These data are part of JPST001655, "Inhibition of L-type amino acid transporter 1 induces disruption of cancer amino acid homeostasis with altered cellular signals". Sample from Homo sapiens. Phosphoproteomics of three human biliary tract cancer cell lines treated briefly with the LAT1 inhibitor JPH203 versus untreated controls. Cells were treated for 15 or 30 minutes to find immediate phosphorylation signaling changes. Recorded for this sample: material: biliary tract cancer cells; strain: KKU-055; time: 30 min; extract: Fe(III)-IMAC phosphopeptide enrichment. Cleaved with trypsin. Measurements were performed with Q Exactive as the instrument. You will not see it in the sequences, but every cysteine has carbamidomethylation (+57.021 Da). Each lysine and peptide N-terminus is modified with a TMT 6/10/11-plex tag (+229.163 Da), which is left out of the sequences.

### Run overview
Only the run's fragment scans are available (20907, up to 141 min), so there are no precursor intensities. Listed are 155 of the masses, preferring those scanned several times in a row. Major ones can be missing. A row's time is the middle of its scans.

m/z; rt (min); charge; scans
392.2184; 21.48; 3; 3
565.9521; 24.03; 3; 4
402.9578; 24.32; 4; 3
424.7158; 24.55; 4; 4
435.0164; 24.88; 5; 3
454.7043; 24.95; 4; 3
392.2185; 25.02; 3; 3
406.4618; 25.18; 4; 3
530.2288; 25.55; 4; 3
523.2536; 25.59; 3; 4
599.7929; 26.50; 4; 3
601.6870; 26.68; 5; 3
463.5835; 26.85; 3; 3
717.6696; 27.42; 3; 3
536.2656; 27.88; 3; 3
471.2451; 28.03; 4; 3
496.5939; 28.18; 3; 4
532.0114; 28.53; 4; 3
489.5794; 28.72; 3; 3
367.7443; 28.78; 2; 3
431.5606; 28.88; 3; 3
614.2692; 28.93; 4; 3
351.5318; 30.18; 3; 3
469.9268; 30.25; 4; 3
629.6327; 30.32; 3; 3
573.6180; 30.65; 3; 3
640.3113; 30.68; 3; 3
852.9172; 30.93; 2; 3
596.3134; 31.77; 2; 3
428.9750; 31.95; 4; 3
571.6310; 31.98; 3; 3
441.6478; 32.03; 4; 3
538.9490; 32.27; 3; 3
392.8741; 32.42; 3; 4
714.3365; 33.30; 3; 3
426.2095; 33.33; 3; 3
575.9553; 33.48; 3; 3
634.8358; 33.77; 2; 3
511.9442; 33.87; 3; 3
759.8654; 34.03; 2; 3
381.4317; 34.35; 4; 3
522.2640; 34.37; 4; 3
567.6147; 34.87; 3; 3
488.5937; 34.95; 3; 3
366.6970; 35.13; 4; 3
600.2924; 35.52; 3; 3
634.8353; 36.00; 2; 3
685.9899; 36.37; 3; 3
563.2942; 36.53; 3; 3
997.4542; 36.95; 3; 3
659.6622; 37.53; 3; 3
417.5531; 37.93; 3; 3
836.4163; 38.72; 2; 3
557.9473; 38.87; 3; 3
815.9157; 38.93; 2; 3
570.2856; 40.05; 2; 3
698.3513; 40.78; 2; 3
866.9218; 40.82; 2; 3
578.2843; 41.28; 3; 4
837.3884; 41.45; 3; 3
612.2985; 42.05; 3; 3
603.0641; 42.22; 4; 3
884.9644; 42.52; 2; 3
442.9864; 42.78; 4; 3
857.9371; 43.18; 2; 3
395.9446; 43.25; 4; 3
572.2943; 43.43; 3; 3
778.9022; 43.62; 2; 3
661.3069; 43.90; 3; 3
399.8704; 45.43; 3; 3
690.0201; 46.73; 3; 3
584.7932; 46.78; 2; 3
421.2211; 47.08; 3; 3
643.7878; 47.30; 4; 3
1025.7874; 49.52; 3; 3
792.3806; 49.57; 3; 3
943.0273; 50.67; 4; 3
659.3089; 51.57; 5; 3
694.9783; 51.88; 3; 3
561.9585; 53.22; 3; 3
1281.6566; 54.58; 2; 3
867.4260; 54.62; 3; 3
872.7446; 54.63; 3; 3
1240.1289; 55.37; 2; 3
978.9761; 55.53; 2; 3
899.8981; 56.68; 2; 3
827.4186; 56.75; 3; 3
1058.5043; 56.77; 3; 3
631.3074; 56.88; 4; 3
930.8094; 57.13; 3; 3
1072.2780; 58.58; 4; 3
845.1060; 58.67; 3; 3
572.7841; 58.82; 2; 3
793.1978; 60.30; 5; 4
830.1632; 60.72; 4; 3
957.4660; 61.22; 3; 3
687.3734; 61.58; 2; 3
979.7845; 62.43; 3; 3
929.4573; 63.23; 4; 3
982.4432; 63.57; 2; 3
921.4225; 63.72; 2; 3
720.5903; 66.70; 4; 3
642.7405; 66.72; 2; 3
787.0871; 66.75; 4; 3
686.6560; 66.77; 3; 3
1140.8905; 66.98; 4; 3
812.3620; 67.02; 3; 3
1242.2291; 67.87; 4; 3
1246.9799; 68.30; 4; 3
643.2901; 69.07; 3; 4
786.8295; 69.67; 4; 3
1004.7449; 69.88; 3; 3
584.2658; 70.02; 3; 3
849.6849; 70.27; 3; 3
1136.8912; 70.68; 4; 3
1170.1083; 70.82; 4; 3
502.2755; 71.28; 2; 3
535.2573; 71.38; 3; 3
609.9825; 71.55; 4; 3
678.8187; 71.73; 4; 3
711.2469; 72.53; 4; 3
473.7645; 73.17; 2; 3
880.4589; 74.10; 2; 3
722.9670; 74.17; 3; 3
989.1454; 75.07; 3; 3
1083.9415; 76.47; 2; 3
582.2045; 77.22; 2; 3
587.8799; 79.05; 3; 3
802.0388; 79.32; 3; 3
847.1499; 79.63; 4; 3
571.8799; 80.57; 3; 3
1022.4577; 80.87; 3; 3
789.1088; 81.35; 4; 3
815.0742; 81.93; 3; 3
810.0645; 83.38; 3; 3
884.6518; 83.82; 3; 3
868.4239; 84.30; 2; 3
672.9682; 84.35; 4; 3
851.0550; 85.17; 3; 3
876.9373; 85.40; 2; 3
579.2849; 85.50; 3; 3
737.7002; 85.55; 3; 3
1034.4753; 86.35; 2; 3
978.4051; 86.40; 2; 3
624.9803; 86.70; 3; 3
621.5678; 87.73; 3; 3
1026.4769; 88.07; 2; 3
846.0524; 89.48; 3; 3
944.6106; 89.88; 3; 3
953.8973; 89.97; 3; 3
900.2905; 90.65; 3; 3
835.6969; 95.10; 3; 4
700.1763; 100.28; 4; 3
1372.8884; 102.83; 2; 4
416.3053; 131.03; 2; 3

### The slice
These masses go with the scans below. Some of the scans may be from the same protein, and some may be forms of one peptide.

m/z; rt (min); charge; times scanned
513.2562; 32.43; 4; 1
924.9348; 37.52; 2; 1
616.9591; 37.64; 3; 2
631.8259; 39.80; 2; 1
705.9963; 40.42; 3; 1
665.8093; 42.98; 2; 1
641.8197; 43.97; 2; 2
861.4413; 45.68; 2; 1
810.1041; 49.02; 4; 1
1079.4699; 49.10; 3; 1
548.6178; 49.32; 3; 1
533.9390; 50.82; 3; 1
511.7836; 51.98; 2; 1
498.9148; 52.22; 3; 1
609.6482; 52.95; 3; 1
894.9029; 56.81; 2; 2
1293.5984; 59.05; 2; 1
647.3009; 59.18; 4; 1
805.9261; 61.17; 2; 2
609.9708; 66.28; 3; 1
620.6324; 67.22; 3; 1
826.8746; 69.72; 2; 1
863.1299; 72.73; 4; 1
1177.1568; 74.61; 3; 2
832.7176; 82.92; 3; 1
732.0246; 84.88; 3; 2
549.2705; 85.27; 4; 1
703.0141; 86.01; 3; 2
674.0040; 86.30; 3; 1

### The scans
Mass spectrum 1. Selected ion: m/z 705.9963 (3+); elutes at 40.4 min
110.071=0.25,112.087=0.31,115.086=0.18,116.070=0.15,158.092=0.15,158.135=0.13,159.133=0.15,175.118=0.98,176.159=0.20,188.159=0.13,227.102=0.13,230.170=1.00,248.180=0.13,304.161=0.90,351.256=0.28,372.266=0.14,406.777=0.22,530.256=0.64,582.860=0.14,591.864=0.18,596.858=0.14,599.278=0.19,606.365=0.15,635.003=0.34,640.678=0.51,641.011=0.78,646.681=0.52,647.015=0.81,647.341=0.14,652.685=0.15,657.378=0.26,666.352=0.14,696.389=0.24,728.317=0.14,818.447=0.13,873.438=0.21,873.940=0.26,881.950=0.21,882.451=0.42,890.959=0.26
Peak assignments: y(1) +R 175.118 | y(2) +E 304.161 | y(4) +PE 530.256 | b(2)++ +KR 372.266 | y(1)-NH3 158.092 | y(5)-H3PO4 599.278 | y(6)-H3PO4 728.317 | b(3)-H3PO4++ 406.777 | b(6)-H3PO4++ 596.858 | imm H 110.071 | imm R-NH3 112.087 | tag ion 230.170
ID: KRS(+79.97)WGHES(+79.97)PEER - very strong
From: G patch domain-containing protein 8 (GPATCH8, Q9UKJ3)

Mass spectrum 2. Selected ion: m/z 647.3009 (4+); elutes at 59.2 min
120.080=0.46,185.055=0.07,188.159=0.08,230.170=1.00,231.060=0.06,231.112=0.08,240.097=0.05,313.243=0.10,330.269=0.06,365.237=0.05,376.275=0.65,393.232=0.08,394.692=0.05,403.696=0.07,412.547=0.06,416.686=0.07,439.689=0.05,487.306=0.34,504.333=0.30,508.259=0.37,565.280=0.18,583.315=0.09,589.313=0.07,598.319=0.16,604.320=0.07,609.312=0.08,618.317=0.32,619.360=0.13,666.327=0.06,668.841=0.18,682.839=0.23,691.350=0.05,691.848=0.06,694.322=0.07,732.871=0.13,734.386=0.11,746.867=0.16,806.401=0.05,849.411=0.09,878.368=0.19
Peak assignments: y(1) +K 376.275 | y(2) +Q 504.333 | y(3) +D 619.360 | y(4) +D 734.386 | y(5) +D 849.411 | b(1) +Y 393.232 | b(2) +D 508.259 | b(3) +G 565.280 | b(4) +E 694.322 | y(2)-NH3 487.306 | b(6)-H3PO4 878.368 | b(7)-H3PO4++ 618.317 | b(8)-H3PO4++ 682.839 | b(9)-H3PO4++ 746.867 | a(1) 365.237 | a(4) 666.327 | int DD 231.060 | imm F 120.080 | tag ion 230.170
ID: YDGES(+79.97)DKEQFDDDQK - very strong
From: Calmodulin-regulated spectrin-associated protein 2 (CAMSAP2, Q08AD1)

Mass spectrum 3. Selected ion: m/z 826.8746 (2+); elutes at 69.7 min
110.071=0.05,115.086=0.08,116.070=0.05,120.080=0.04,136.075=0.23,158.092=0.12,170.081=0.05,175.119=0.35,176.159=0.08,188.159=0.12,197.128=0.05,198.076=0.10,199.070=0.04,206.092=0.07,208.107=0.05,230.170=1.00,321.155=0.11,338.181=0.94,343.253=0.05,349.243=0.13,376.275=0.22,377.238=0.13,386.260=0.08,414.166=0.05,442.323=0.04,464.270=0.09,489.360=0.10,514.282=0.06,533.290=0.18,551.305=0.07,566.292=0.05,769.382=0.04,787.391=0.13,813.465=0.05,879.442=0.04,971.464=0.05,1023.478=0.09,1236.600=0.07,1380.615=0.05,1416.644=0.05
Peak assignments: y(1) +R 175.119 | y(2) +Y 338.181 | y(4) +LD 566.292 | b(1) +F 377.238 | b(2) +S 464.270 | b(3) +S 551.305 | y(1)-NH3 158.092 | y(2)-NH3 321.155 | b(3)-H2O 533.290 | a(1) 349.243 | imm F 120.080 | imm Y 136.075 | tag ion 230.170
ID: FSSPT(+79.97)EELDYR - weak; or FSS(+79.97)PTEELDYR - very weak
Positional isomers that this scan does not fully resolve.
From: Transforming acidic coiled-coil-containing protein 2 (TACC2, O95359)

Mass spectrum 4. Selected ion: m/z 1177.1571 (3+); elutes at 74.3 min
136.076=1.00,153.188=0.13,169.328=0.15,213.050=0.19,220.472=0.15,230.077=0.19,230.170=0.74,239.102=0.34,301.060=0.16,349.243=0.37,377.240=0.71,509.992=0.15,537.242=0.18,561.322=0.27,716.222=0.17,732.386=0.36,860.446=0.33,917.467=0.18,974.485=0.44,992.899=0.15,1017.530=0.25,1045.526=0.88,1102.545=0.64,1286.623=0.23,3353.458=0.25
Peak assignments: y(2) +YG 239.102 | b(1) +F 377.240 | b(3) +PS 561.322 | b(5) +GN 732.386 | b(6) +Q 860.446 | b(7) +G 917.467 | b(8) +G 974.485 | b(9) +A 1045.526 | b(10) +G 1102.545 | b(12) +PS 1286.623 | a(1) 349.243 | a(9) 1017.530 | int DN 230.077 | imm Y 136.076 | tag ion 230.170
ID: FPSGNQGGAGPSQGSGGGTGGS(+79.97)VYTEDNDDDLYG - very weak; or FPSGNQGGAGPSQGS(+79.97)GGGTGGSVYTEDNDDDLYG - very weak; or FPSGNQGGAGPSQGSGGGT(+79.97)GGSVYTEDNDDDLYG - very weak; or FPSGNQGGAGPSQGSGGGTGGSVYT(+79.97)EDNDDDLYG - very weak
Positional isomers that this scan does not fully resolve.
From: Transitional endoplasmic reticulum ATPase (VCP, P55072), if the peptide is right

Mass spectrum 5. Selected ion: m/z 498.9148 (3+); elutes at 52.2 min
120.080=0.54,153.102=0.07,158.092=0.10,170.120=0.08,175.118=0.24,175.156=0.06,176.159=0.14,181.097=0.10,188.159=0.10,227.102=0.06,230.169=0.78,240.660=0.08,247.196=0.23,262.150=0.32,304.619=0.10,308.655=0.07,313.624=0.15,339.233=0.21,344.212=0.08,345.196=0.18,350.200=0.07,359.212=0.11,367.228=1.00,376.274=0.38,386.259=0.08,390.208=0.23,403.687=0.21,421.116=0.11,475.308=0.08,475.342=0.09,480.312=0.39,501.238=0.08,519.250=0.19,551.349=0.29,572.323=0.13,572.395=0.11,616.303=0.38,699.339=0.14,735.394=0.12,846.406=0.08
Peak assignments: y(1) +R 175.118 | y(3) +SQ 390.208 | y(4) +E 519.250 | y(5) +P 616.303 | y(5)++ 308.655 | b(1) +H 367.228 | b(2) +I 480.312 | b(2)++ 240.660 | b(3) +A 551.349 | y(1)-NH3 158.092 | y(4)-H2O 501.238 | y(6)-H3PO4 699.339 | y(7)-H3PO4 846.406 | a(1) 339.233 | int PE 227.102 | imm F 120.080 | tag ion 230.169
ID: HIAFT(+79.97)PESQR - very strong
From: Serine/threonine-protein phosphatase 6 regulatory subunit 3 (PPP6R3, Q5H9R7)

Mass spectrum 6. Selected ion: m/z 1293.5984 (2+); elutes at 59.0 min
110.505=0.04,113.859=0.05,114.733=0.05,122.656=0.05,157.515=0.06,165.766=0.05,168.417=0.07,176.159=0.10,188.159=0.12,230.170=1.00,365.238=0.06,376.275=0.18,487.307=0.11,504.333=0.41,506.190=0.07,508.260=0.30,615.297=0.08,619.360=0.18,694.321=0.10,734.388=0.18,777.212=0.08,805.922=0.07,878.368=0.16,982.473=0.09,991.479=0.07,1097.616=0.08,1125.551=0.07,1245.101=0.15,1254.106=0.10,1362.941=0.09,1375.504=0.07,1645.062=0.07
The same neutral mass as scan 2, at another charge and at about the same time. Recurring here: scan 2's b(2), b(4), y(1), y(2), y(3) and y(4).
Peak assignments: y(1) +K 376.275 | y(2) +Q 504.333 | y(3) +D 619.360 | y(4) +D 734.388 | y(9)++ 805.922 | b(2) +YD 508.260 | b(4) +GE 694.321 | y(2)-NH3 487.307 | b(6)-H3PO4 878.368 | a(1) 365.238 | int QFDD 506.190 | tag ion 230.170
ID: YDGES(+79.97)DKEQFDDDQK - very strong
From: Calmodulin-regulated spectrin-associated protein 2 (CAMSAP2, Q08AD1)

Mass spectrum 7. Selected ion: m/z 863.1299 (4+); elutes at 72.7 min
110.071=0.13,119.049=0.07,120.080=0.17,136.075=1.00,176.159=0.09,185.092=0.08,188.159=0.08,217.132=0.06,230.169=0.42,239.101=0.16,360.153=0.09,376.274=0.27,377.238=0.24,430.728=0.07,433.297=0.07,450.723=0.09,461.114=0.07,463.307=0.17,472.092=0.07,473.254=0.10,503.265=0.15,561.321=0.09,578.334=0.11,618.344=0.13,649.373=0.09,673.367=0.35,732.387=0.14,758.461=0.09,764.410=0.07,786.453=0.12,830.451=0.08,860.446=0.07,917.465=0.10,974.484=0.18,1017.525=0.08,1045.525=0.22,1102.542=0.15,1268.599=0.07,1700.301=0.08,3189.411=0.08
Peak assignments: y(2) +YG 239.101 | b(1) +F 377.238 | b(3) +PS 561.321 | b(4) +G 618.344 | b(5) +N 732.387 | b(6) +Q 860.446 | b(7) +G 917.465 | b(8) +G 974.484 | b(9) +A 1045.525 | b(10) +G 1102.542 | a(9) 1017.525 | int PS 185.092 | int SQGS 360.153 | imm F 120.080 | imm Y 136.075 | tag ion 230.169
ID: FPSGNQGGAGPSQGSGGGTGGSVYTEDNDDDLYG - strong
From: Transitional endoplasmic reticulum ATPase (VCP, P55072)

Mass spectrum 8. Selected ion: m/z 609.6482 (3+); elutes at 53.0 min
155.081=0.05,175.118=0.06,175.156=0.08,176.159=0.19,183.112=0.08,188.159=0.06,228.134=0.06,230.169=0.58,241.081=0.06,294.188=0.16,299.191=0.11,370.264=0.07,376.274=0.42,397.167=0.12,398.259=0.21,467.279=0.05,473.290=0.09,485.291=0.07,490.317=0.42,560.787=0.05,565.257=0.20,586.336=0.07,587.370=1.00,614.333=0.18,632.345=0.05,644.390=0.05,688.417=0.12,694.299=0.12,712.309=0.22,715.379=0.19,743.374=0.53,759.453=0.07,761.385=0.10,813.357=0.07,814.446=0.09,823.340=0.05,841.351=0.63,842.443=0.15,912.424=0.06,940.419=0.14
Peak assignments: y(1) +K 376.274 | y(2) +N 490.317 | y(3) +P 587.370 | y(3)++ 294.188 | y(4) +T 688.417 | y(5) +A 759.453 | b(1) +S(+79.97) 397.167 | b(4) +VSE 712.309 | b(5) +E 841.351 | b(6) +V 940.419 | y(2)-NH3 473.290 | b(2)-H3PO4 398.259 | b(3)-H3PO4 485.291 | b(3)-H2O 565.257 | b(4)-H3PO4 614.333 | b(4)-H2O 694.299 | b(5)-H3PO4 743.374 | b(5)-H2O 823.340 | b(6)-H3PO4 842.443 | a(5) 813.357 | a(6) 912.424 | int VQ 228.134 | tag ion 230.169
ID: S(+79.97)VSEEVQATPNK - very strong
From: G patch domain-containing protein 8 (GPATCH8, Q9UKJ3)

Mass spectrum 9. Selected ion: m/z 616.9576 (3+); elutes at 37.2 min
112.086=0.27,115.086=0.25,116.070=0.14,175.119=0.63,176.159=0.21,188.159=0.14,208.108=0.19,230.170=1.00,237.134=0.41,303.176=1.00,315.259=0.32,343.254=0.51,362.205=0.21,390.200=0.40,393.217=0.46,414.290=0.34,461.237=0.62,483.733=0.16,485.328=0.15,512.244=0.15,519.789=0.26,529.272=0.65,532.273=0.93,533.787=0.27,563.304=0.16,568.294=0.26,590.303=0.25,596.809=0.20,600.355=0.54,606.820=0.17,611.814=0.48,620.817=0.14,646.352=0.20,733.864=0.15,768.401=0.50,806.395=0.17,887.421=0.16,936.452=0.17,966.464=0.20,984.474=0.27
Peak assignments: y(1) +R 175.119 | y(2) +Q 303.176 | y(4) +PE 529.272 | b(1) +C 390.200 | b(2) +A 461.237 | b(3) +A 532.273 | b(5)++ +PR 393.217 | b(8)++ +PPS 533.787 | y(4)-NH3 512.244 | y(9)-H3PO4 966.464 | y(9)-H3PO4++ 483.733 | b(5)-NH3 768.401 | b(9)-H2O++ 568.294 | b(10)-H3PO4++ 611.814 | a(1) 362.205 | imm R-NH3 112.086 | tag ion 230.170
ID: CAAPRPPSSS(+79.97)PEQR - moderate; or CAAPRPPSS(+79.97)SPEQR - very weak
Positional isomers that this scan does not fully resolve.
From: Serine/threonine-protein phosphatase 6 regulatory subunit 3 (PPP6R3, Q5H9R7)

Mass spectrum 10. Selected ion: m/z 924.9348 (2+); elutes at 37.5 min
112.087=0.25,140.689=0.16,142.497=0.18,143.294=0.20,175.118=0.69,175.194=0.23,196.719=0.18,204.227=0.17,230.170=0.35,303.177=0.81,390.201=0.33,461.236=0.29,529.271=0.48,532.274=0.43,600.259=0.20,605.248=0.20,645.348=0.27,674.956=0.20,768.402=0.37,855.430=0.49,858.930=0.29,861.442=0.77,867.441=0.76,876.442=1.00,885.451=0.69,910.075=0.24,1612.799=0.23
Peak assignments: y(1) +R 175.118 | y(2) +Q 303.177 | y(4) +PE 529.271 | b(1) +C 390.201 | b(2) +A 461.236 | b(3) +A 532.274 | b(5)-NH3 768.402 | imm R-NH3 112.087 | tag ion 230.170
ID: CAAPRPPSSS(+79.97)PEQR - moderate; or CAAPRPPS(+79.97)SSPEQR - very weak; or CAAPRPPSS(+79.97)SPEQR - very weak
Positional isomers that this scan does not fully resolve.
From: Serine/threonine-protein phosphatase 6 regulatory subunit 3 (PPP6R3, Q5H9R7)

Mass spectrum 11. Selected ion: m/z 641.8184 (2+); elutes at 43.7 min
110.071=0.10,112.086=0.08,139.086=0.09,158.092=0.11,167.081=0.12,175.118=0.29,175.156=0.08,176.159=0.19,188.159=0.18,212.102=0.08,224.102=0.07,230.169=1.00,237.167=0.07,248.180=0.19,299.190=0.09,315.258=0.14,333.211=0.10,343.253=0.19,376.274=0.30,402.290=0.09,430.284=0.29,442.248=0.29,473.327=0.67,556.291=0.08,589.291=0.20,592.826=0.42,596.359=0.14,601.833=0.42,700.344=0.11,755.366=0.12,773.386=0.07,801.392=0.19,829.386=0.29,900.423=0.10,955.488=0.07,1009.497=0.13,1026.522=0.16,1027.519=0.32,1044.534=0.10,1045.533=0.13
Peak assignments: y(1) +R 175.118 | b(2) +SI 430.284 | y(1)-NH3 158.092 | y(7)-H3PO4 755.366 | a(2) 402.290 | parent-H3PO4++ 592.826 | imm R-NH3 112.086 | tag ion 230.169
ID: SISS(+79.97)PNVNR - weak; or S(+79.97)ISSPNVNR - very weak; or SIS(+79.97)SPNVNR - very weak
Positional isomers that this scan does not fully resolve.
From: Kinesin-like protein KIF13B (KIF13B, Q9NQT8)

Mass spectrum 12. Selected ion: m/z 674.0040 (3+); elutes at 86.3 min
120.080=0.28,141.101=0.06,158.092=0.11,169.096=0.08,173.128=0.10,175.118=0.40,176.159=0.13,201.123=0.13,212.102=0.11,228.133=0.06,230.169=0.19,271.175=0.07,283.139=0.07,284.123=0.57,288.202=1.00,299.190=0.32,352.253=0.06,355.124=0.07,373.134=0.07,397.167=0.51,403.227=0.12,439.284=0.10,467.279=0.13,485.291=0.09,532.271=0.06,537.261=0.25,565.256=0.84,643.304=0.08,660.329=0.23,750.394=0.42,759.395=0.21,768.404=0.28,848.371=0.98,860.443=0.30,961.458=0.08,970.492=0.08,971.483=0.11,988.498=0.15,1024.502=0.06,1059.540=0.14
Peak assignments: y(1) +R 175.118 | y(2) +L 288.202 | y(3) +D 403.227 | y(4) +E 532.271 | y(5) +Q 660.329 | y(6) +V 759.395 | y(7) +T 860.443 | y(8) +Q 988.498 | y(9) +A 1059.540 | b(1) +S(+79.97) 397.167 | b(3) +PA 565.256 | b(6) +PAD 848.371 | b(7) +I 961.458 | y(1)-NH3 158.092 | y(2)-NH3 271.175 | y(5)-NH3 643.304 | y(8)-H2O 970.492 | y(8)-NH3 971.483 | b(3)-H3PO4 467.279 | b(6)-H3PO4 750.394 | a(3) 537.261 | int PA-CO 141.101 | int PA 169.096 | int TV-CO 173.128 | int TV 201.123 | int VQ 228.133 | int PAD 284.123 | int QED-H2O 355.124 | int QED 373.134 | tag ion 230.169
ID: S(+79.97)PAPADIAQTVQEDLR - very strong
From: Ras GTPase-activating protein-binding protein 1 (G3BP1, Q13283)

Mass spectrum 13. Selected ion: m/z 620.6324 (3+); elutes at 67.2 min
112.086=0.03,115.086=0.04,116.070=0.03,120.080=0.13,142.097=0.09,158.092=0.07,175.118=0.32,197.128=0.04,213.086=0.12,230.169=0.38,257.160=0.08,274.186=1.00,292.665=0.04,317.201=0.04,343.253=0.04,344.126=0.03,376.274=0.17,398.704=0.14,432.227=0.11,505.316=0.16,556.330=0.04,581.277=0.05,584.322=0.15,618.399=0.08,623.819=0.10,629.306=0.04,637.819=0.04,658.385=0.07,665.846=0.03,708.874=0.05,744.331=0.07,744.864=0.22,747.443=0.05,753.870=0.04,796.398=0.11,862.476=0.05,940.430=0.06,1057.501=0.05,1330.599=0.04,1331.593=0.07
Peak assignments: y(1) +R 175.118 | y(2) +V 274.186 | y(6) 658.385 | y(8) +GF 862.476 | b(1) +S 317.201 | b(2) +D 432.227 | y(1)-NH3 158.092 | y(2)-NH3 257.160 | y(13)-H3PO4++ 665.846 | b(5)-H3PO4 629.306 | b(6)-H3PO4 744.331 | b(10)-H3PO4++ 581.277 | b(11)-H3PO4++ 637.819 | b(13)-H3PO4++ 744.864 | imm R-NH3 112.086 | imm F 120.080 | tag ion 230.169
ID: SDAS(+79.97)GDRGFGLVDVR - very strong
From: Disks large homolog 5 (DLG5, Q8TDM6)

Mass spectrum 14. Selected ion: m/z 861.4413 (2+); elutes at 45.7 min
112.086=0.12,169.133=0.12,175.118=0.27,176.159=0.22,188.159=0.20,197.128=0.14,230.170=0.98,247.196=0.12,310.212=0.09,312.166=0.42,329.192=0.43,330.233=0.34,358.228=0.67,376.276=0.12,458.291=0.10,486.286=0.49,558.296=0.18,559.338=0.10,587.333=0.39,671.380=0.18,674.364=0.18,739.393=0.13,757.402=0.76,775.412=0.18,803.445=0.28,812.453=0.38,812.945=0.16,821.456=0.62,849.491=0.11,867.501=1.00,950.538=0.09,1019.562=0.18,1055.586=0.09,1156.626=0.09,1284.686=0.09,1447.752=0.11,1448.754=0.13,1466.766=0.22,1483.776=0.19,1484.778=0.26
Peak assignments: y(1) +R 175.118 | y(3) +PG 329.192 | y(5) +TQ 558.296 | y(6) +L 671.380 | y(8) +PV 867.501 | b(1) +Q 358.228 | b(2) +Q 486.286 | b(3) +T 587.333 | b(4) +S 674.364 | y(3)-NH3 312.166 | y(8)-H2O 849.491 | y(9)-H3PO4 950.538 | b(5)-H3PO4 757.402 | a(1) 330.233 | a(2) 458.291 | a(3) 559.338 | parent-H3PO4++ 812.453 | int PV-CO 169.133 | int PV 197.128 | int PVL 310.212 | imm R-NH3 112.086 | tag ion 230.170
ID: QQTST(+79.97)PVLTQPGR - very strong
From: Rho GTPase-activating protein 21 (ARHGAP21, Q5T5U3)

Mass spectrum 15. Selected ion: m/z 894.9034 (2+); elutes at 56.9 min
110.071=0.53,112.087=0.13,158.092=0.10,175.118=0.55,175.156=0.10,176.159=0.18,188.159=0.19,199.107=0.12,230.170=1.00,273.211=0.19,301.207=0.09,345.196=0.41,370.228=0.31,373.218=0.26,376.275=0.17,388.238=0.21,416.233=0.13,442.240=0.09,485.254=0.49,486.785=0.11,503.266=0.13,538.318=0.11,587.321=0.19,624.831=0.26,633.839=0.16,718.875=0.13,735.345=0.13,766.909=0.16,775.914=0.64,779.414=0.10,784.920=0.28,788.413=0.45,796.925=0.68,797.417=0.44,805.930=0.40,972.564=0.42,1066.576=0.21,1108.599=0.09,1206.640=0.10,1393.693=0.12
Peak assignments: y(1) +R 175.118 | y(3) +PT 373.218 | b(1) +D 345.196 | b(2) +A 416.233 | y(1)-NH3 158.092 | y(4)-H3PO4 442.240 | y(9)-H3PO4 1108.599 | b(3)-H3PO4 485.254 | a(2) 388.238 | imm R-NH3 112.087 | tag ion 230.170
ID: DAS(+79.97)PINRWS(+79.97)PTR - strong; or DAS(+79.97)PINRWSPT(+79.97)R - very weak
Positional isomers that this scan does not fully resolve.
From: Serine/threonine-protein kinase PRP4 homolog (PRP4K, Q13523)

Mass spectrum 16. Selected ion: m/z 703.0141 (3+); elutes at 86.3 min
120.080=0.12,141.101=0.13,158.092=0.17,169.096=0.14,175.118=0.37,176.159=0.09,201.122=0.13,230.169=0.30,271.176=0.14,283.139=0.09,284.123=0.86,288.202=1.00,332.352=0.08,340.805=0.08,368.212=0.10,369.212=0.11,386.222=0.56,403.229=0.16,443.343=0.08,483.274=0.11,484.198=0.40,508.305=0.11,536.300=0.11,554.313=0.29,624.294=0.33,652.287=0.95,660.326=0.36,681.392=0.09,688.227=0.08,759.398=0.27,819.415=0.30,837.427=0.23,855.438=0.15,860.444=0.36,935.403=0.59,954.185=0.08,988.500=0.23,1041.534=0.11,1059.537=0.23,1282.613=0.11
Relative to scan 12, the neutral mass is about 87.03 Da heavier. Recurring here: that scan's y(1), y(2), y(3), y(5), y(6), y(7), y(8) and y(9). Moved by the same mass: scan 12's b(1) to 484.198 (b(2) here), b(3) to 652.287 (b(4) here), b(6) to 935.403 (b(7) here).
Peak assignments: y(1) +R 175.118 | y(2) +L 288.202 | y(3) +D 403.229 | y(5) +QE 660.326 | y(6) +V 759.398 | y(7) +T 860.444 | y(8) +Q 988.500 | y(9) +A 1059.537 | b(2) +SS(+79.97) 484.198 | b(4) +PA 652.287 | b(7) +PAD 935.403 | y(1)-NH3 158.092 | y(2)-NH3 271.176 | y(9)-H2O 1041.534 | b(2)-H3PO4 386.222 | b(3)-H3PO4 483.274 | b(4)-H3PO4 554.313 | b(7)-H3PO4 837.427 | a(4) 624.294 | int PA-CO 141.101 | int PA 169.096 | int TV 201.122 | int PAD 284.123 | tag ion 230.169
ID: SS(+79.97)PAPADIAQTVQEDLR - strong; or S(+79.97)SPAPADIAQTVQEDLR - very weak
Positional isomers that this scan does not fully resolve.
From: Ras GTPase-activating protein-binding protein 1 (G3BP1, Q13283)

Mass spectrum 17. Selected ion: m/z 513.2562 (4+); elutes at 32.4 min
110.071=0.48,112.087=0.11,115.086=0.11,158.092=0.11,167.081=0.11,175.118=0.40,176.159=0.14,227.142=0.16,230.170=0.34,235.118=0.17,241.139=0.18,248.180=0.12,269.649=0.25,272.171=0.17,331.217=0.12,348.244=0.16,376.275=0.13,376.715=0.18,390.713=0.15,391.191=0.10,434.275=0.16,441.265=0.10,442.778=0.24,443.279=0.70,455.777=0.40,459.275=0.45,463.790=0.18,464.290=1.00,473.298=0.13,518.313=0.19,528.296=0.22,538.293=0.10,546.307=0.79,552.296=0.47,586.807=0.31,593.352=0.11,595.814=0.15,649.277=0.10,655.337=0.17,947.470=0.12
Peak assignments: y(1) +R 175.118 | y(3) +SE 391.191 | y(5) +EE 649.277 | y(7)++ +PK 552.296 | b(1) +T 331.217 | b(2) +Q 459.275 | b(3) +S 546.307 | b(5)++ +PH 390.713 | y(1)-NH3 158.092 | y(8)-H3PO4++ 586.807 | y(9)-H3PO4++ 655.337 | b(2)-H2O 441.265 | b(3)-H2O 528.296 | a(3) 518.313 | int PH 235.118 | imm H 110.071 | imm R-NH3 112.087 | tag ion 230.170
ID: TQSPHS(+79.97)PKEESER - very strong
From: Rho GTPase-activating protein 21 (ARHGAP21, Q5T5U3)

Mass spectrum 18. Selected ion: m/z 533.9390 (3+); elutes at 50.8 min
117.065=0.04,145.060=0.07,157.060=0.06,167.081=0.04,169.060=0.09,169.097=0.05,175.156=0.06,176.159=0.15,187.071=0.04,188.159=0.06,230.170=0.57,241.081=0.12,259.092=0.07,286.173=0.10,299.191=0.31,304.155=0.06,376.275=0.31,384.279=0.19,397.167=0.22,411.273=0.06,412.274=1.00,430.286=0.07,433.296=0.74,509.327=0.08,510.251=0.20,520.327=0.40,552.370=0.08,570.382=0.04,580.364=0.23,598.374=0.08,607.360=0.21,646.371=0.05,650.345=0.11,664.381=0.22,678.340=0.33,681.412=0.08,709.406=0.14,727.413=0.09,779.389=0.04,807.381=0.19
Peak assignments: y(1) +K 376.275 | y(2) +G 433.296 | y(3) +S 520.327 | y(4) +S 607.360 | y(5) +G 664.381 | b(1) +S(+79.97) 397.167 | b(2) +L 510.251 | b(4) +PA 678.340 | b(5) +E 807.381 | y(5)-H2O 646.371 | b(2)-H3PO4 412.274 | b(3)-H3PO4 509.327 | b(4)-H3PO4 580.364 | b(5)-H3PO4 709.406 | a(4) 650.345 | a(5) 779.389 | int GS-CO 117.065 | int GS 145.060 | int EG-H2O 169.060 | int PA 169.097 | int EG 187.071 | int EE-H2O 241.081 | int EE 259.092 | tag ion 230.170
ID: S(+79.97)LPAEEGSSGK - very strong
From: G patch domain-containing protein 8 (GPATCH8, Q9UKJ3)

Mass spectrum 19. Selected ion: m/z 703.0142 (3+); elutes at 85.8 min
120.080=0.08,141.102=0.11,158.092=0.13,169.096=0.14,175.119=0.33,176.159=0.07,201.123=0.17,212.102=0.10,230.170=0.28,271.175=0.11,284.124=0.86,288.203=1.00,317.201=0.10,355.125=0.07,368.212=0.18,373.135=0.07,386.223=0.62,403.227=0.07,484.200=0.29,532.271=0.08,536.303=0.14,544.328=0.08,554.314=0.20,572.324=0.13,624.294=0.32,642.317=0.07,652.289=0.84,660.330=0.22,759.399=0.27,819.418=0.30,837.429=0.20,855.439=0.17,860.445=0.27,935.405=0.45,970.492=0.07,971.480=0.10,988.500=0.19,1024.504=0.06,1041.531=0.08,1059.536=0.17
The same precursor as scan 16. Shared peaks include that scan's y(1), y(2), y(3), y(5), y(6), y(7), y(8) and y(9).
Peak assignments: y(1) +R 175.119 | y(2) +L 288.203 | y(3) +D 403.227 | y(4) +E 532.271 | y(5) +Q 660.330 | y(6) +V 759.399 | y(7) +T 860.445 | y(8) +Q 988.500 | y(9) +A 1059.536 | b(1) +S 317.201 | b(2) +S(+79.97) 484.200 | b(4) +PA 652.289 | b(7) +PAD 935.405 | y(1)-NH3 158.092 | y(2)-NH3 271.175 | y(5)-H2O 642.317 | y(8)-H2O 970.492 | y(8)-NH3 971.480 | y(9)-H2O 1041.531 | b(2)-H3PO4 386.223 | b(4)-H3PO4 554.314 | b(7)-H3PO4 837.429 | a(4) 624.294 | int PA-CO 141.102 | int PA 169.096 | int TV 201.123 | int PAD 284.124 | int QED-H2O 355.125 | int QED 373.135 | tag ion 230.170
ID: SS(+79.97)PAPADIAQTVQEDLR - very strong
From: Ras GTPase-activating protein-binding protein 1 (G3BP1, Q13283)

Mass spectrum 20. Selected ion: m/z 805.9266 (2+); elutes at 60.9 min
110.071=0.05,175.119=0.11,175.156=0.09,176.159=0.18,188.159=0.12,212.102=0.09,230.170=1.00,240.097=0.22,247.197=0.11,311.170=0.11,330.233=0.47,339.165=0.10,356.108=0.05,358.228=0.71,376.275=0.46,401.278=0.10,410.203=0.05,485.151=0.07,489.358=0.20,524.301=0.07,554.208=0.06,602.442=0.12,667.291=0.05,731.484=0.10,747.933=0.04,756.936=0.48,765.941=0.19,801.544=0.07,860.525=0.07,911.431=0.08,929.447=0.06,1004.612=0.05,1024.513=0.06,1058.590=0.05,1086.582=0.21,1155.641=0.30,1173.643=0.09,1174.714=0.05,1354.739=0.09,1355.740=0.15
Peak assignments: y(1) +K 376.275 | y(2) +I 489.358 | y(3) +I 602.442 | y(4) +E 731.484 | y(5) +E 860.525 | b(1) +Q 358.228 | y(7)-H3PO4 1058.590 | y(8)-H3PO4 1155.641 | b(3)-H3PO4 524.301 | b(6)-H3PO4 911.431 | b(7)-H3PO4 1024.513 | a(1) 330.233 | parent-H3PO4++ 756.936 | tag ion 230.170
ID: QPS(+79.97)EEEIIK - very strong
From: Astrocytic phosphoprotein PEA-15 (PEA15, Q15121)

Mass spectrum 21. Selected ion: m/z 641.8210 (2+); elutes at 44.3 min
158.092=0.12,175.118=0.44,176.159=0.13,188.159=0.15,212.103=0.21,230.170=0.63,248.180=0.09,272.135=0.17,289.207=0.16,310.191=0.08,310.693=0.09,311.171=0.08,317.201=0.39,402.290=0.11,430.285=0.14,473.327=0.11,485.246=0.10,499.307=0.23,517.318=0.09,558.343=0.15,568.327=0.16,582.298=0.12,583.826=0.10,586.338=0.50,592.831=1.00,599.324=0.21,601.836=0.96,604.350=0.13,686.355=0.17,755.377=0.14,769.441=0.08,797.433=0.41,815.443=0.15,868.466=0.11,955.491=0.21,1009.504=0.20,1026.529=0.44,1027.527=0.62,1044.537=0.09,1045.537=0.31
Peak assignments: y(1) +R 175.118 | y(5) 599.324 | b(1) +S 317.201 | b(2) +I 430.285 | b(3) +S 517.318 | y(1)-NH3 158.092 | y(2)-NH3 272.135 | y(4)-NH3 485.246 | y(5)-NH3 582.298 | y(7)-H3PO4 755.377 | y(8)-H3PO4 868.466 | b(3)-H2O 499.307 | b(4)-H3PO4 586.338 | b(6)-H3PO4 797.433 | a(1) 289.207 | a(2) 402.290 | parent-H3PO4++ 592.831 | int PN 212.103 | int PNV 311.171 | tag ion 230.170
ID: SISS(+79.97)PNVNR - weak; or SIS(+79.97)SPNVNR - weak
Positional isomers that this scan does not fully resolve.
From: Kinesin-like protein KIF13B (KIF13B, Q9NQT8)

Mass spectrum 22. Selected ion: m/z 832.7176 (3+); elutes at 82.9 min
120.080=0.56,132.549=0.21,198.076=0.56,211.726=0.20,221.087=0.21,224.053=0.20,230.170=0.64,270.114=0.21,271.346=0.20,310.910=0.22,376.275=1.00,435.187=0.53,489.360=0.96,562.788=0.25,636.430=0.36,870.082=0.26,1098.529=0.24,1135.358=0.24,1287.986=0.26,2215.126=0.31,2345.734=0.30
Peak assignments: none
ID: none found

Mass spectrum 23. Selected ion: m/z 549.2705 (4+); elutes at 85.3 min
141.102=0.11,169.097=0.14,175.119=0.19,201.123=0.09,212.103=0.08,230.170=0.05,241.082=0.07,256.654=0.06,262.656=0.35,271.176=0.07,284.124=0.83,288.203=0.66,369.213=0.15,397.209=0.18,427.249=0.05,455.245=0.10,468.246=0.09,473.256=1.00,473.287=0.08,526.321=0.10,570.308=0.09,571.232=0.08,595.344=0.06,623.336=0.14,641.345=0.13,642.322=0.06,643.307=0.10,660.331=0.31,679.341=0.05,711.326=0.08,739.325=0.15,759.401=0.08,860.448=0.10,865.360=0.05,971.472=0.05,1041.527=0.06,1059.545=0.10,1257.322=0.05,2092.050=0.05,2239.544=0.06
Against scan 19, this peptide measures about 87.03 Da heavier. Shared peaks include scan 19's y(1), y(2), y(5), y(6), y(7) and y(9). Moved by the same mass: that scan's b(2) to 571.232 (b(3) here), b(4) to 739.325 (b(5) here).
Peak assignments: y(1) +R 175.119 | y(2) +L 288.203 | y(5) +QED 660.331 | y(6) +V 759.401 | y(7) +T 860.448 | y(9) +AQ 1059.545 | b(3) +SSS(+79.97) 571.232 | b(5) +PA 739.325 | y(2)-NH3 271.176 | y(5)-H2O 642.322 | y(5)-NH3 643.307 | y(8)-NH3 971.472 | y(9)-H2O 1041.527 | b(3)-H3PO4 473.256 | b(4)-H3PO4 570.308 | b(5)-H3PO4 641.345 | a(5) 711.326 | int PA-CO 141.102 | int PA 169.097 | int TV 201.123 | int PAD 284.124 | int PADI 397.209 | int PADIA 468.246 | tag ion 230.170
ID: SSS(+79.97)PAPADIAQTVQEDLR - weak; or SS(+79.97)SPAPADIAQTVQEDLR - very weak; or S(+79.97)SSPAPADIAQTVQEDLR - very weak
Positional isomers that this scan does not fully resolve.
From: Ras GTPase-activating protein-binding protein 1 (G3BP1, Q13283)

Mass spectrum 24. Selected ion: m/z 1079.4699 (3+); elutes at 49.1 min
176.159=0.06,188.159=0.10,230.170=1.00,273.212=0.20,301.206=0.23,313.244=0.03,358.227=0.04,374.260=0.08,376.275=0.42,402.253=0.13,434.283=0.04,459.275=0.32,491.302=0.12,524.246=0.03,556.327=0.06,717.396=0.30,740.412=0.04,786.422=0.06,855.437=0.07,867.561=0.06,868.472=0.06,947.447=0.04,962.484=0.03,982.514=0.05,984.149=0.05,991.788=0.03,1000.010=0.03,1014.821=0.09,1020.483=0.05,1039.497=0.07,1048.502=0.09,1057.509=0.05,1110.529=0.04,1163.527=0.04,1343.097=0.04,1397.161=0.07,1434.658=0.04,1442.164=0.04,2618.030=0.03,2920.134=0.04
Peak assignments: y(1) +K 376.275 | y(2) +D 491.302 | y(4) +PE 717.396 | b(1) +A 301.206 | b(2) +T 402.253 | b(3) +G 459.275 | b(4) +P 556.327 | b(6) +PS 740.412 | b(7) +Q 868.472 | b(8) +N 982.514 | y(5)-H3PO4 786.422 | a(1) 273.212 | a(2) 374.260 | int PPSQN 524.246 | tag ion 230.170
ID: ATGPPSQNS(+79.97)NIGTGRGSEGDCS(+79.97)PEDK - weak; or ATGPPSQNSNIGTGRGS(+79.97)EGDCS(+79.97)PEDK - very weak; or ATGPPSQNSNIGT(+79.97)GRGSEGDCS(+79.97)PEDK - very weak
Positional isomers that this scan does not fully resolve.
From: G patch domain-containing protein 8 (GPATCH8, Q9UKJ3)

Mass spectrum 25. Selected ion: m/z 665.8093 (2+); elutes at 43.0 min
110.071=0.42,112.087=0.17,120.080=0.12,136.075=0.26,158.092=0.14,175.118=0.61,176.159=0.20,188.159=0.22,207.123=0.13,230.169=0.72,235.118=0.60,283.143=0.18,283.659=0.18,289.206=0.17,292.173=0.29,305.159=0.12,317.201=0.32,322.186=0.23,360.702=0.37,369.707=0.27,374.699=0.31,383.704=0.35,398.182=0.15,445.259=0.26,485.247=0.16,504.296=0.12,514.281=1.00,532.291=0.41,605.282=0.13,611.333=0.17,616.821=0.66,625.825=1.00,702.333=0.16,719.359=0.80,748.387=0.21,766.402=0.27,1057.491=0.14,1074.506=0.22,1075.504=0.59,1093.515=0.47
Peak assignments: y(1) +R 175.118 | y(2) +F 322.186 | y(3) +Y 485.247 | y(5) +PH 719.359 | b(1) +S 317.201 | b(2) +Q 445.259 | y(1)-NH3 158.092 | y(2)-NH3 305.159 | y(4)-NH3 605.282 | y(5)-NH3 702.333 | b(3)-H3PO4 514.281 | b(4)-H3PO4 611.333 | b(5)-H3PO4 748.387 | b(5)-H3PO4++ 374.699 | a(1) 289.206 | parent-H3PO4++ 616.821 | int PH-CO 207.123 | int PH 235.118 | int PHY 398.182 | imm H 110.071 | imm R-NH3 112.087 | imm F 120.080 | imm Y 136.075 | tag ion 230.169
ID: SQS(+79.97)PHYFR - very strong
From: G patch domain-containing protein 8 (GPATCH8, Q9UKJ3)

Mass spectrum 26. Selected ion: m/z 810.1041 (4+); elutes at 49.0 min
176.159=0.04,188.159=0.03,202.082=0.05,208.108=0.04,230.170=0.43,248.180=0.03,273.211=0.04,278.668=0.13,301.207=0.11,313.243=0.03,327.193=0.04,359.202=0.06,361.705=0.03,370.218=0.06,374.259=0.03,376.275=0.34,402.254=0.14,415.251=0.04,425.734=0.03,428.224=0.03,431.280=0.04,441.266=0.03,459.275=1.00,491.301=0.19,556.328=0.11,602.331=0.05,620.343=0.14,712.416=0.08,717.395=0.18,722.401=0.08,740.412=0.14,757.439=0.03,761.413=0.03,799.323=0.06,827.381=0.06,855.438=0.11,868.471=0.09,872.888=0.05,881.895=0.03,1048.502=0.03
Peak assignments: y(1) +K 376.275 | y(2) +D 491.301 | y(3) +E 620.343 | y(4) +P 717.395 | y(4)++ 359.202 | b(1) +A 301.207 | b(2) +T 402.254 | b(3) +G 459.275 | b(4) +P 556.328 | b(6) +PS 740.412 | b(7) +Q 868.471 | y(3)-H2O 602.331 | y(15)-H3PO4++ 881.895 | b(3)-H2O 441.266 | b(6)-H2O 722.401 | a(1) 273.211 | a(2) 374.259 | a(3) 431.280 | a(6) 712.416 | tag ion 230.170
ID: ATGPPSQNS(+79.97)NIGTGRGSEGDCS(+79.97)PEDK picked at isotope +1 - weak; or ATGPPSQNS(+79.97)NIGTGRGS(+79.97)EGDCSPEDK picked at isotope +1 - very weak; or ATGPPSQNS(+79.97)NIGT(+79.97)GRGSEGDCSPEDK picked at isotope +1 - very weak; or ATGPPS(+79.97)QNSNIGTGRGSEGDCS(+79.97)PEDK picked at isotope +1 - very weak
Positional isomers that this scan does not fully resolve.
From: G patch domain-containing protein 8 (GPATCH8, Q9UKJ3), if the peptide is right

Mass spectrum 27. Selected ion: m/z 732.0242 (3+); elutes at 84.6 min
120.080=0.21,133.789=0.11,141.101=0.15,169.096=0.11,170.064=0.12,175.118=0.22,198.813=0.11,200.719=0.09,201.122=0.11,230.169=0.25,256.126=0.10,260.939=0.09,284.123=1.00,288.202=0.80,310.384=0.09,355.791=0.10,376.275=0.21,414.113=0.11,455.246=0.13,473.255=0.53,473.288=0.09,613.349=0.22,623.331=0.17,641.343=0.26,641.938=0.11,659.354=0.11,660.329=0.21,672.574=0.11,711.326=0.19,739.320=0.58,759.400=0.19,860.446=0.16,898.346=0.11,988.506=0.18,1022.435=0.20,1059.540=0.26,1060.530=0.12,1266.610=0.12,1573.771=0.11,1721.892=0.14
Relative to scan 19, the neutral mass is about 87.03 Da heavier. Recurring here: scan 19's y(1), y(2), y(5), y(6), y(7), y(8) and y(9). Shifted by that mass: scan 19's b(4) to 739.320 (b(5) here), b(7) to 1022.435 (b(8) here).
Peak assignments: y(1) +R 175.118 | y(2) +L 288.202 | y(5) +QED 660.329 | y(6) +V 759.400 | y(7) +T 860.446 | y(8) +Q 988.506 | y(9) +A 1059.540 | b(5) 739.320 | b(8) +PAD 1022.435 | b(3)-H3PO4 473.255 | b(5)-H3PO4 641.343 | a(5) 711.326 | int PA-CO 141.101 | int PA 169.096 | int TV 201.122 | int PAD 284.123 | tag ion 230.169
ID: SSS(+79.97)PAPADIAQTVQEDLR - moderate; or SS(+79.97)SPAPADIAQTVQEDLR - very weak; or S(+79.97)SSPAPADIAQTVQEDLR - very weak
Positional isomers that this scan does not fully resolve.
From: Ras GTPase-activating protein-binding protein 1 (G3BP1, Q13283)

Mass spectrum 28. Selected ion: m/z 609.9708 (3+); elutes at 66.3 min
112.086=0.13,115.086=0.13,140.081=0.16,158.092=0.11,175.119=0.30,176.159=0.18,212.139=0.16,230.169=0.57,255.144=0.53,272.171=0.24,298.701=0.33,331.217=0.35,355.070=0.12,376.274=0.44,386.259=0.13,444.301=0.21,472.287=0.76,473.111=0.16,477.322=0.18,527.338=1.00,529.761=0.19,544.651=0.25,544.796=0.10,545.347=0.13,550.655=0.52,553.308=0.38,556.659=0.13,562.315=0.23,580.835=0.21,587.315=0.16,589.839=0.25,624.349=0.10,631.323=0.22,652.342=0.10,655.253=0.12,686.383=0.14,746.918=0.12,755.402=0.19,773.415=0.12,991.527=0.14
Peak assignments: y(1) +R 175.119 | y(2) +P 272.171 | y(4) +SL 472.287 | y(5) +D 587.315 | y(6) +V 686.383 | b(1) +T 331.217 | b(2) +L 444.301 | y(1)-NH3 158.092 | y(2)-NH3 255.144 | y(7)-H3PO4 755.402 | y(10)-H3PO4++ 553.308 | b(3)-H3PO4 527.338 | imm R-NH3 112.086 | tag ion 230.169
ID: TLT(+79.97)PPRS(+79.97)VDSLPR - very strong
From: Calmodulin-regulated spectrin-associated protein 2 (CAMSAP2, Q08AD1)

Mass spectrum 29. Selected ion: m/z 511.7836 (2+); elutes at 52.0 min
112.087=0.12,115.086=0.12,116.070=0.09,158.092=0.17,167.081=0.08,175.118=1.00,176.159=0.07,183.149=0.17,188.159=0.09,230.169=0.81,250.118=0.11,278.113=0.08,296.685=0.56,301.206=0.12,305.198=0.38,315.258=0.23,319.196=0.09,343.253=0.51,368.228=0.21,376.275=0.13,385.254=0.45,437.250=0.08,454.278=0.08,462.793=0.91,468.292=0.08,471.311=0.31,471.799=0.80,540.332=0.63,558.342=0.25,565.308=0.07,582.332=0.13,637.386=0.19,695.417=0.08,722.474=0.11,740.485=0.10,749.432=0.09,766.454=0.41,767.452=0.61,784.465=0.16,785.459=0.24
Peak assignments: y(1) +R 175.118 | y(3) +PI 385.254 | b(1) +L 343.253 | b(3) +AG 471.311 | y(1)-NH3 158.092 | y(3)-NH3 368.228 | y(4)-H3PO4 454.278 | y(6)-H3PO4 582.332 | b(4)-H3PO4 540.332 | b(5)-H3PO4 637.386 | a(1) 315.258 | parent-H3PO4++ 462.793 | imm R-NH3 112.087 | tag ion 230.169
ID: LAGS(+79.97)PIR - very strong
From: MAP kinase-activating death domain protein (MADD, Q8WXG6)

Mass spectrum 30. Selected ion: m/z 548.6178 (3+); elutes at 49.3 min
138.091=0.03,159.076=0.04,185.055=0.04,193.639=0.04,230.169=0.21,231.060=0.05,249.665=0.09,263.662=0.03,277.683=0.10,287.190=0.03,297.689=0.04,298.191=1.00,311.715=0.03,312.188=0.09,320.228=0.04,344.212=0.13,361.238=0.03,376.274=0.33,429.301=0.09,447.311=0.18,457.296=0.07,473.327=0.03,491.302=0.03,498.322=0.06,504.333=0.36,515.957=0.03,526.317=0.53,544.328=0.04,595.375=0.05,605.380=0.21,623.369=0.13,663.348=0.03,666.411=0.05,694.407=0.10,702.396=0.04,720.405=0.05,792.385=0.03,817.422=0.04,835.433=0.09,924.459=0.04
Peak assignments: y(1) +K 376.274 | y(2) +D 491.302 | y(4) +GD 663.348 | y(5) +E 792.385 | b(1)++ +R 193.639 | b(3)-H3PO4++ 277.683 | b(5)-NH3 835.433 | parent-H3PO4+++ 515.957 | tag ion 230.169
ID: RVS(+79.97)ISEGDDK - moderate; or RVSIS(+79.97)EGDDK - very weak
Positional isomers that this scan does not fully resolve.
From: rRNA 2'-O-methyltransferase fibrillarin (FBL, P22087)

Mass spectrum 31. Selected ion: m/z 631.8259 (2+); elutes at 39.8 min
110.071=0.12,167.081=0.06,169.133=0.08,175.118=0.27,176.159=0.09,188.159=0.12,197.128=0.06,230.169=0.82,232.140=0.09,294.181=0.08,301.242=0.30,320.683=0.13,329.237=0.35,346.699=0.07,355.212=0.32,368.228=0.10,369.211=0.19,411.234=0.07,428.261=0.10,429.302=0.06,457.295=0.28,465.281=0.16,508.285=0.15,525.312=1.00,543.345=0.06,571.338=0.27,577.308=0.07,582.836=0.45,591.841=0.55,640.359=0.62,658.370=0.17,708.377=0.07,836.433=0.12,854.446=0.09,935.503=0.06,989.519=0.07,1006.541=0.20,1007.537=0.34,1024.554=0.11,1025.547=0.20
Peak assignments: y(1) +R 175.118 | y(2) +G 232.140 | y(4) +PV 428.261 | y(5) +P 525.312 | b(1) +V 329.237 | b(2) +Q 457.295 | b(3) +N 571.338 | y(4)-NH3 411.234 | y(5)-NH3 508.285 | y(7)-H3PO4 708.377 | y(8)-H3PO4 836.433 | b(4)-H3PO4 640.359 | a(1) 301.242 | a(2) 429.302 | a(3) 543.345 | parent-H3PO4++ 582.836 | int PV-CO 169.133 | int PV 197.128 | int PPV 294.181 | tag ion 230.169
ID: VQNS(+79.97)PPVGR - very strong
From: Transforming acidic coiled-coil-containing protein 2 (TACC2, O95359)

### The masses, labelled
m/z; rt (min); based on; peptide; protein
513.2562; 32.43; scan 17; TQSPHS(+79.97)PKEESER; ARHGAP21
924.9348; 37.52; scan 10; CAAPRPPSSS(+79.97)PEQR (site uncertain); PPP6R3
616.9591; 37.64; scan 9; CAAPRPPSSS(+79.97)PEQR (site uncertain); PPP6R3
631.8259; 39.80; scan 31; VQNS(+79.97)PPVGR; TACC2
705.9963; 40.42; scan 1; KRS(+79.97)WGHES(+79.97)PEER; GPATCH8
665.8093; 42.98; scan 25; SQS(+79.97)PHYFR; GPATCH8
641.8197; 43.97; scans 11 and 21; SISS(+79.97)PNVNR (site uncertain); KIF13B
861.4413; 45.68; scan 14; QQTST(+79.97)PVLTQPGR; ARHGAP21
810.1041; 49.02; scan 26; ATGPPSQNS(+79.97)NIGTGRGSEGDCS(+79.97)PEDK picked at isotope +1 (only a guess); GPATCH8, if the peptide is right
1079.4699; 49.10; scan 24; ATGPPSQNS(+79.97)NIGTGRGSEGDCS(+79.97)PEDK (site uncertain); GPATCH8
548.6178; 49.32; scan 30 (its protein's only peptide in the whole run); RVS(+79.97)ISEGDDK (site uncertain); FBL (rests on one peptide)
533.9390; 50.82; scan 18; S(+79.97)LPAEEGSSGK; GPATCH8
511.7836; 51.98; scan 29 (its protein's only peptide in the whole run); LAGS(+79.97)PIR; MADD (rests on one peptide)
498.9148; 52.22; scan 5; HIAFT(+79.97)PESQR; PPP6R3
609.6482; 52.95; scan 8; S(+79.97)VSEEVQATPNK; GPATCH8
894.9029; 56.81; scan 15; DAS(+79.97)PINRWS(+79.97)PTR (site uncertain); PRP4K
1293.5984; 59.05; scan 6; YDGES(+79.97)DKEQFDDDQK; CAMSAP2
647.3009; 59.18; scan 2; YDGES(+79.97)DKEQFDDDQK; CAMSAP2
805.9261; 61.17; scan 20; QPS(+79.97)EEEIIK; PEA15
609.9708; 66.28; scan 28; TLT(+79.97)PPRS(+79.97)VDSLPR; CAMSAP2
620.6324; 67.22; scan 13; SDAS(+79.97)GDRGFGLVDVR; DLG5
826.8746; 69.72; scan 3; FSSPT(+79.97)EELDYR (site uncertain); TACC2
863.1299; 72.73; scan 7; FPSGNQGGAGPSQGSGGGTGGSVYTEDNDDDLYG; VCP
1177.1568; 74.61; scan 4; FPSGNQGGAGPSQGSGGGTGGS(+79.97)VYTEDNDDDLYG (only a guess); VCP, if the peptide is right
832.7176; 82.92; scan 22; not assigned; -
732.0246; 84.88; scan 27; SSS(+79.97)PAPADIAQTVQEDLR (site uncertain); G3BP1
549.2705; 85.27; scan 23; SSS(+79.97)PAPADIAQTVQEDLR (site uncertain); G3BP1
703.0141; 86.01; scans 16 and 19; SS(+79.97)PAPADIAQTVQEDLR; G3BP1
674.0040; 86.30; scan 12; S(+79.97)PAPADIAQTVQEDLR; G3BP1

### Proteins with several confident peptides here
- Scans 1, 8, 18, 24 and 25: 5 peptides of G patch domain-containing protein 8 (GPATCH8, Q9UKJ3). These scans cover residues 758-768, 1007-1018, 1033-1040, 1060-1085 and 1107-1118 of its 1502 residues. Scan 26 may belong here too.
- Scans 2, 6 and 28: 2 peptides of Calmodulin-regulated spectrin-associated protein 2 (CAMSAP2, Q08AD1). These scans cover residues 1002-1014 and 1144-1158 of its 1489 residues.
- Scans 3 and 31: 2 peptides of Transforming acidic coiled-coil-containing protein 2 (TACC2, O95359). These scans cover residues 2223-2231 and 2510-2520 of its 2948 residues.
- Scans 5, 9 and 10: 2 peptides of Serine/threonine-protein phosphatase 6 regulatory subunit 3 (PPP6R3, Q5H9R7). These scans cover residues 627-636 and 844-857 of its 873 residues.
- Scans 12, 16, 19, 23 and 27: 3 peptides of Ras GTPase-activating protein-binding protein 1 (G3BP1, Q13283). These scans cover residues 230-247 of its 466 residues.
- Scans 14 and 17: 2 peptides of Rho GTPase-activating protein 21 (ARHGAP21, Q5T5U3). These scans cover residues 230-242 and 1094-1106 of its 1958 residues.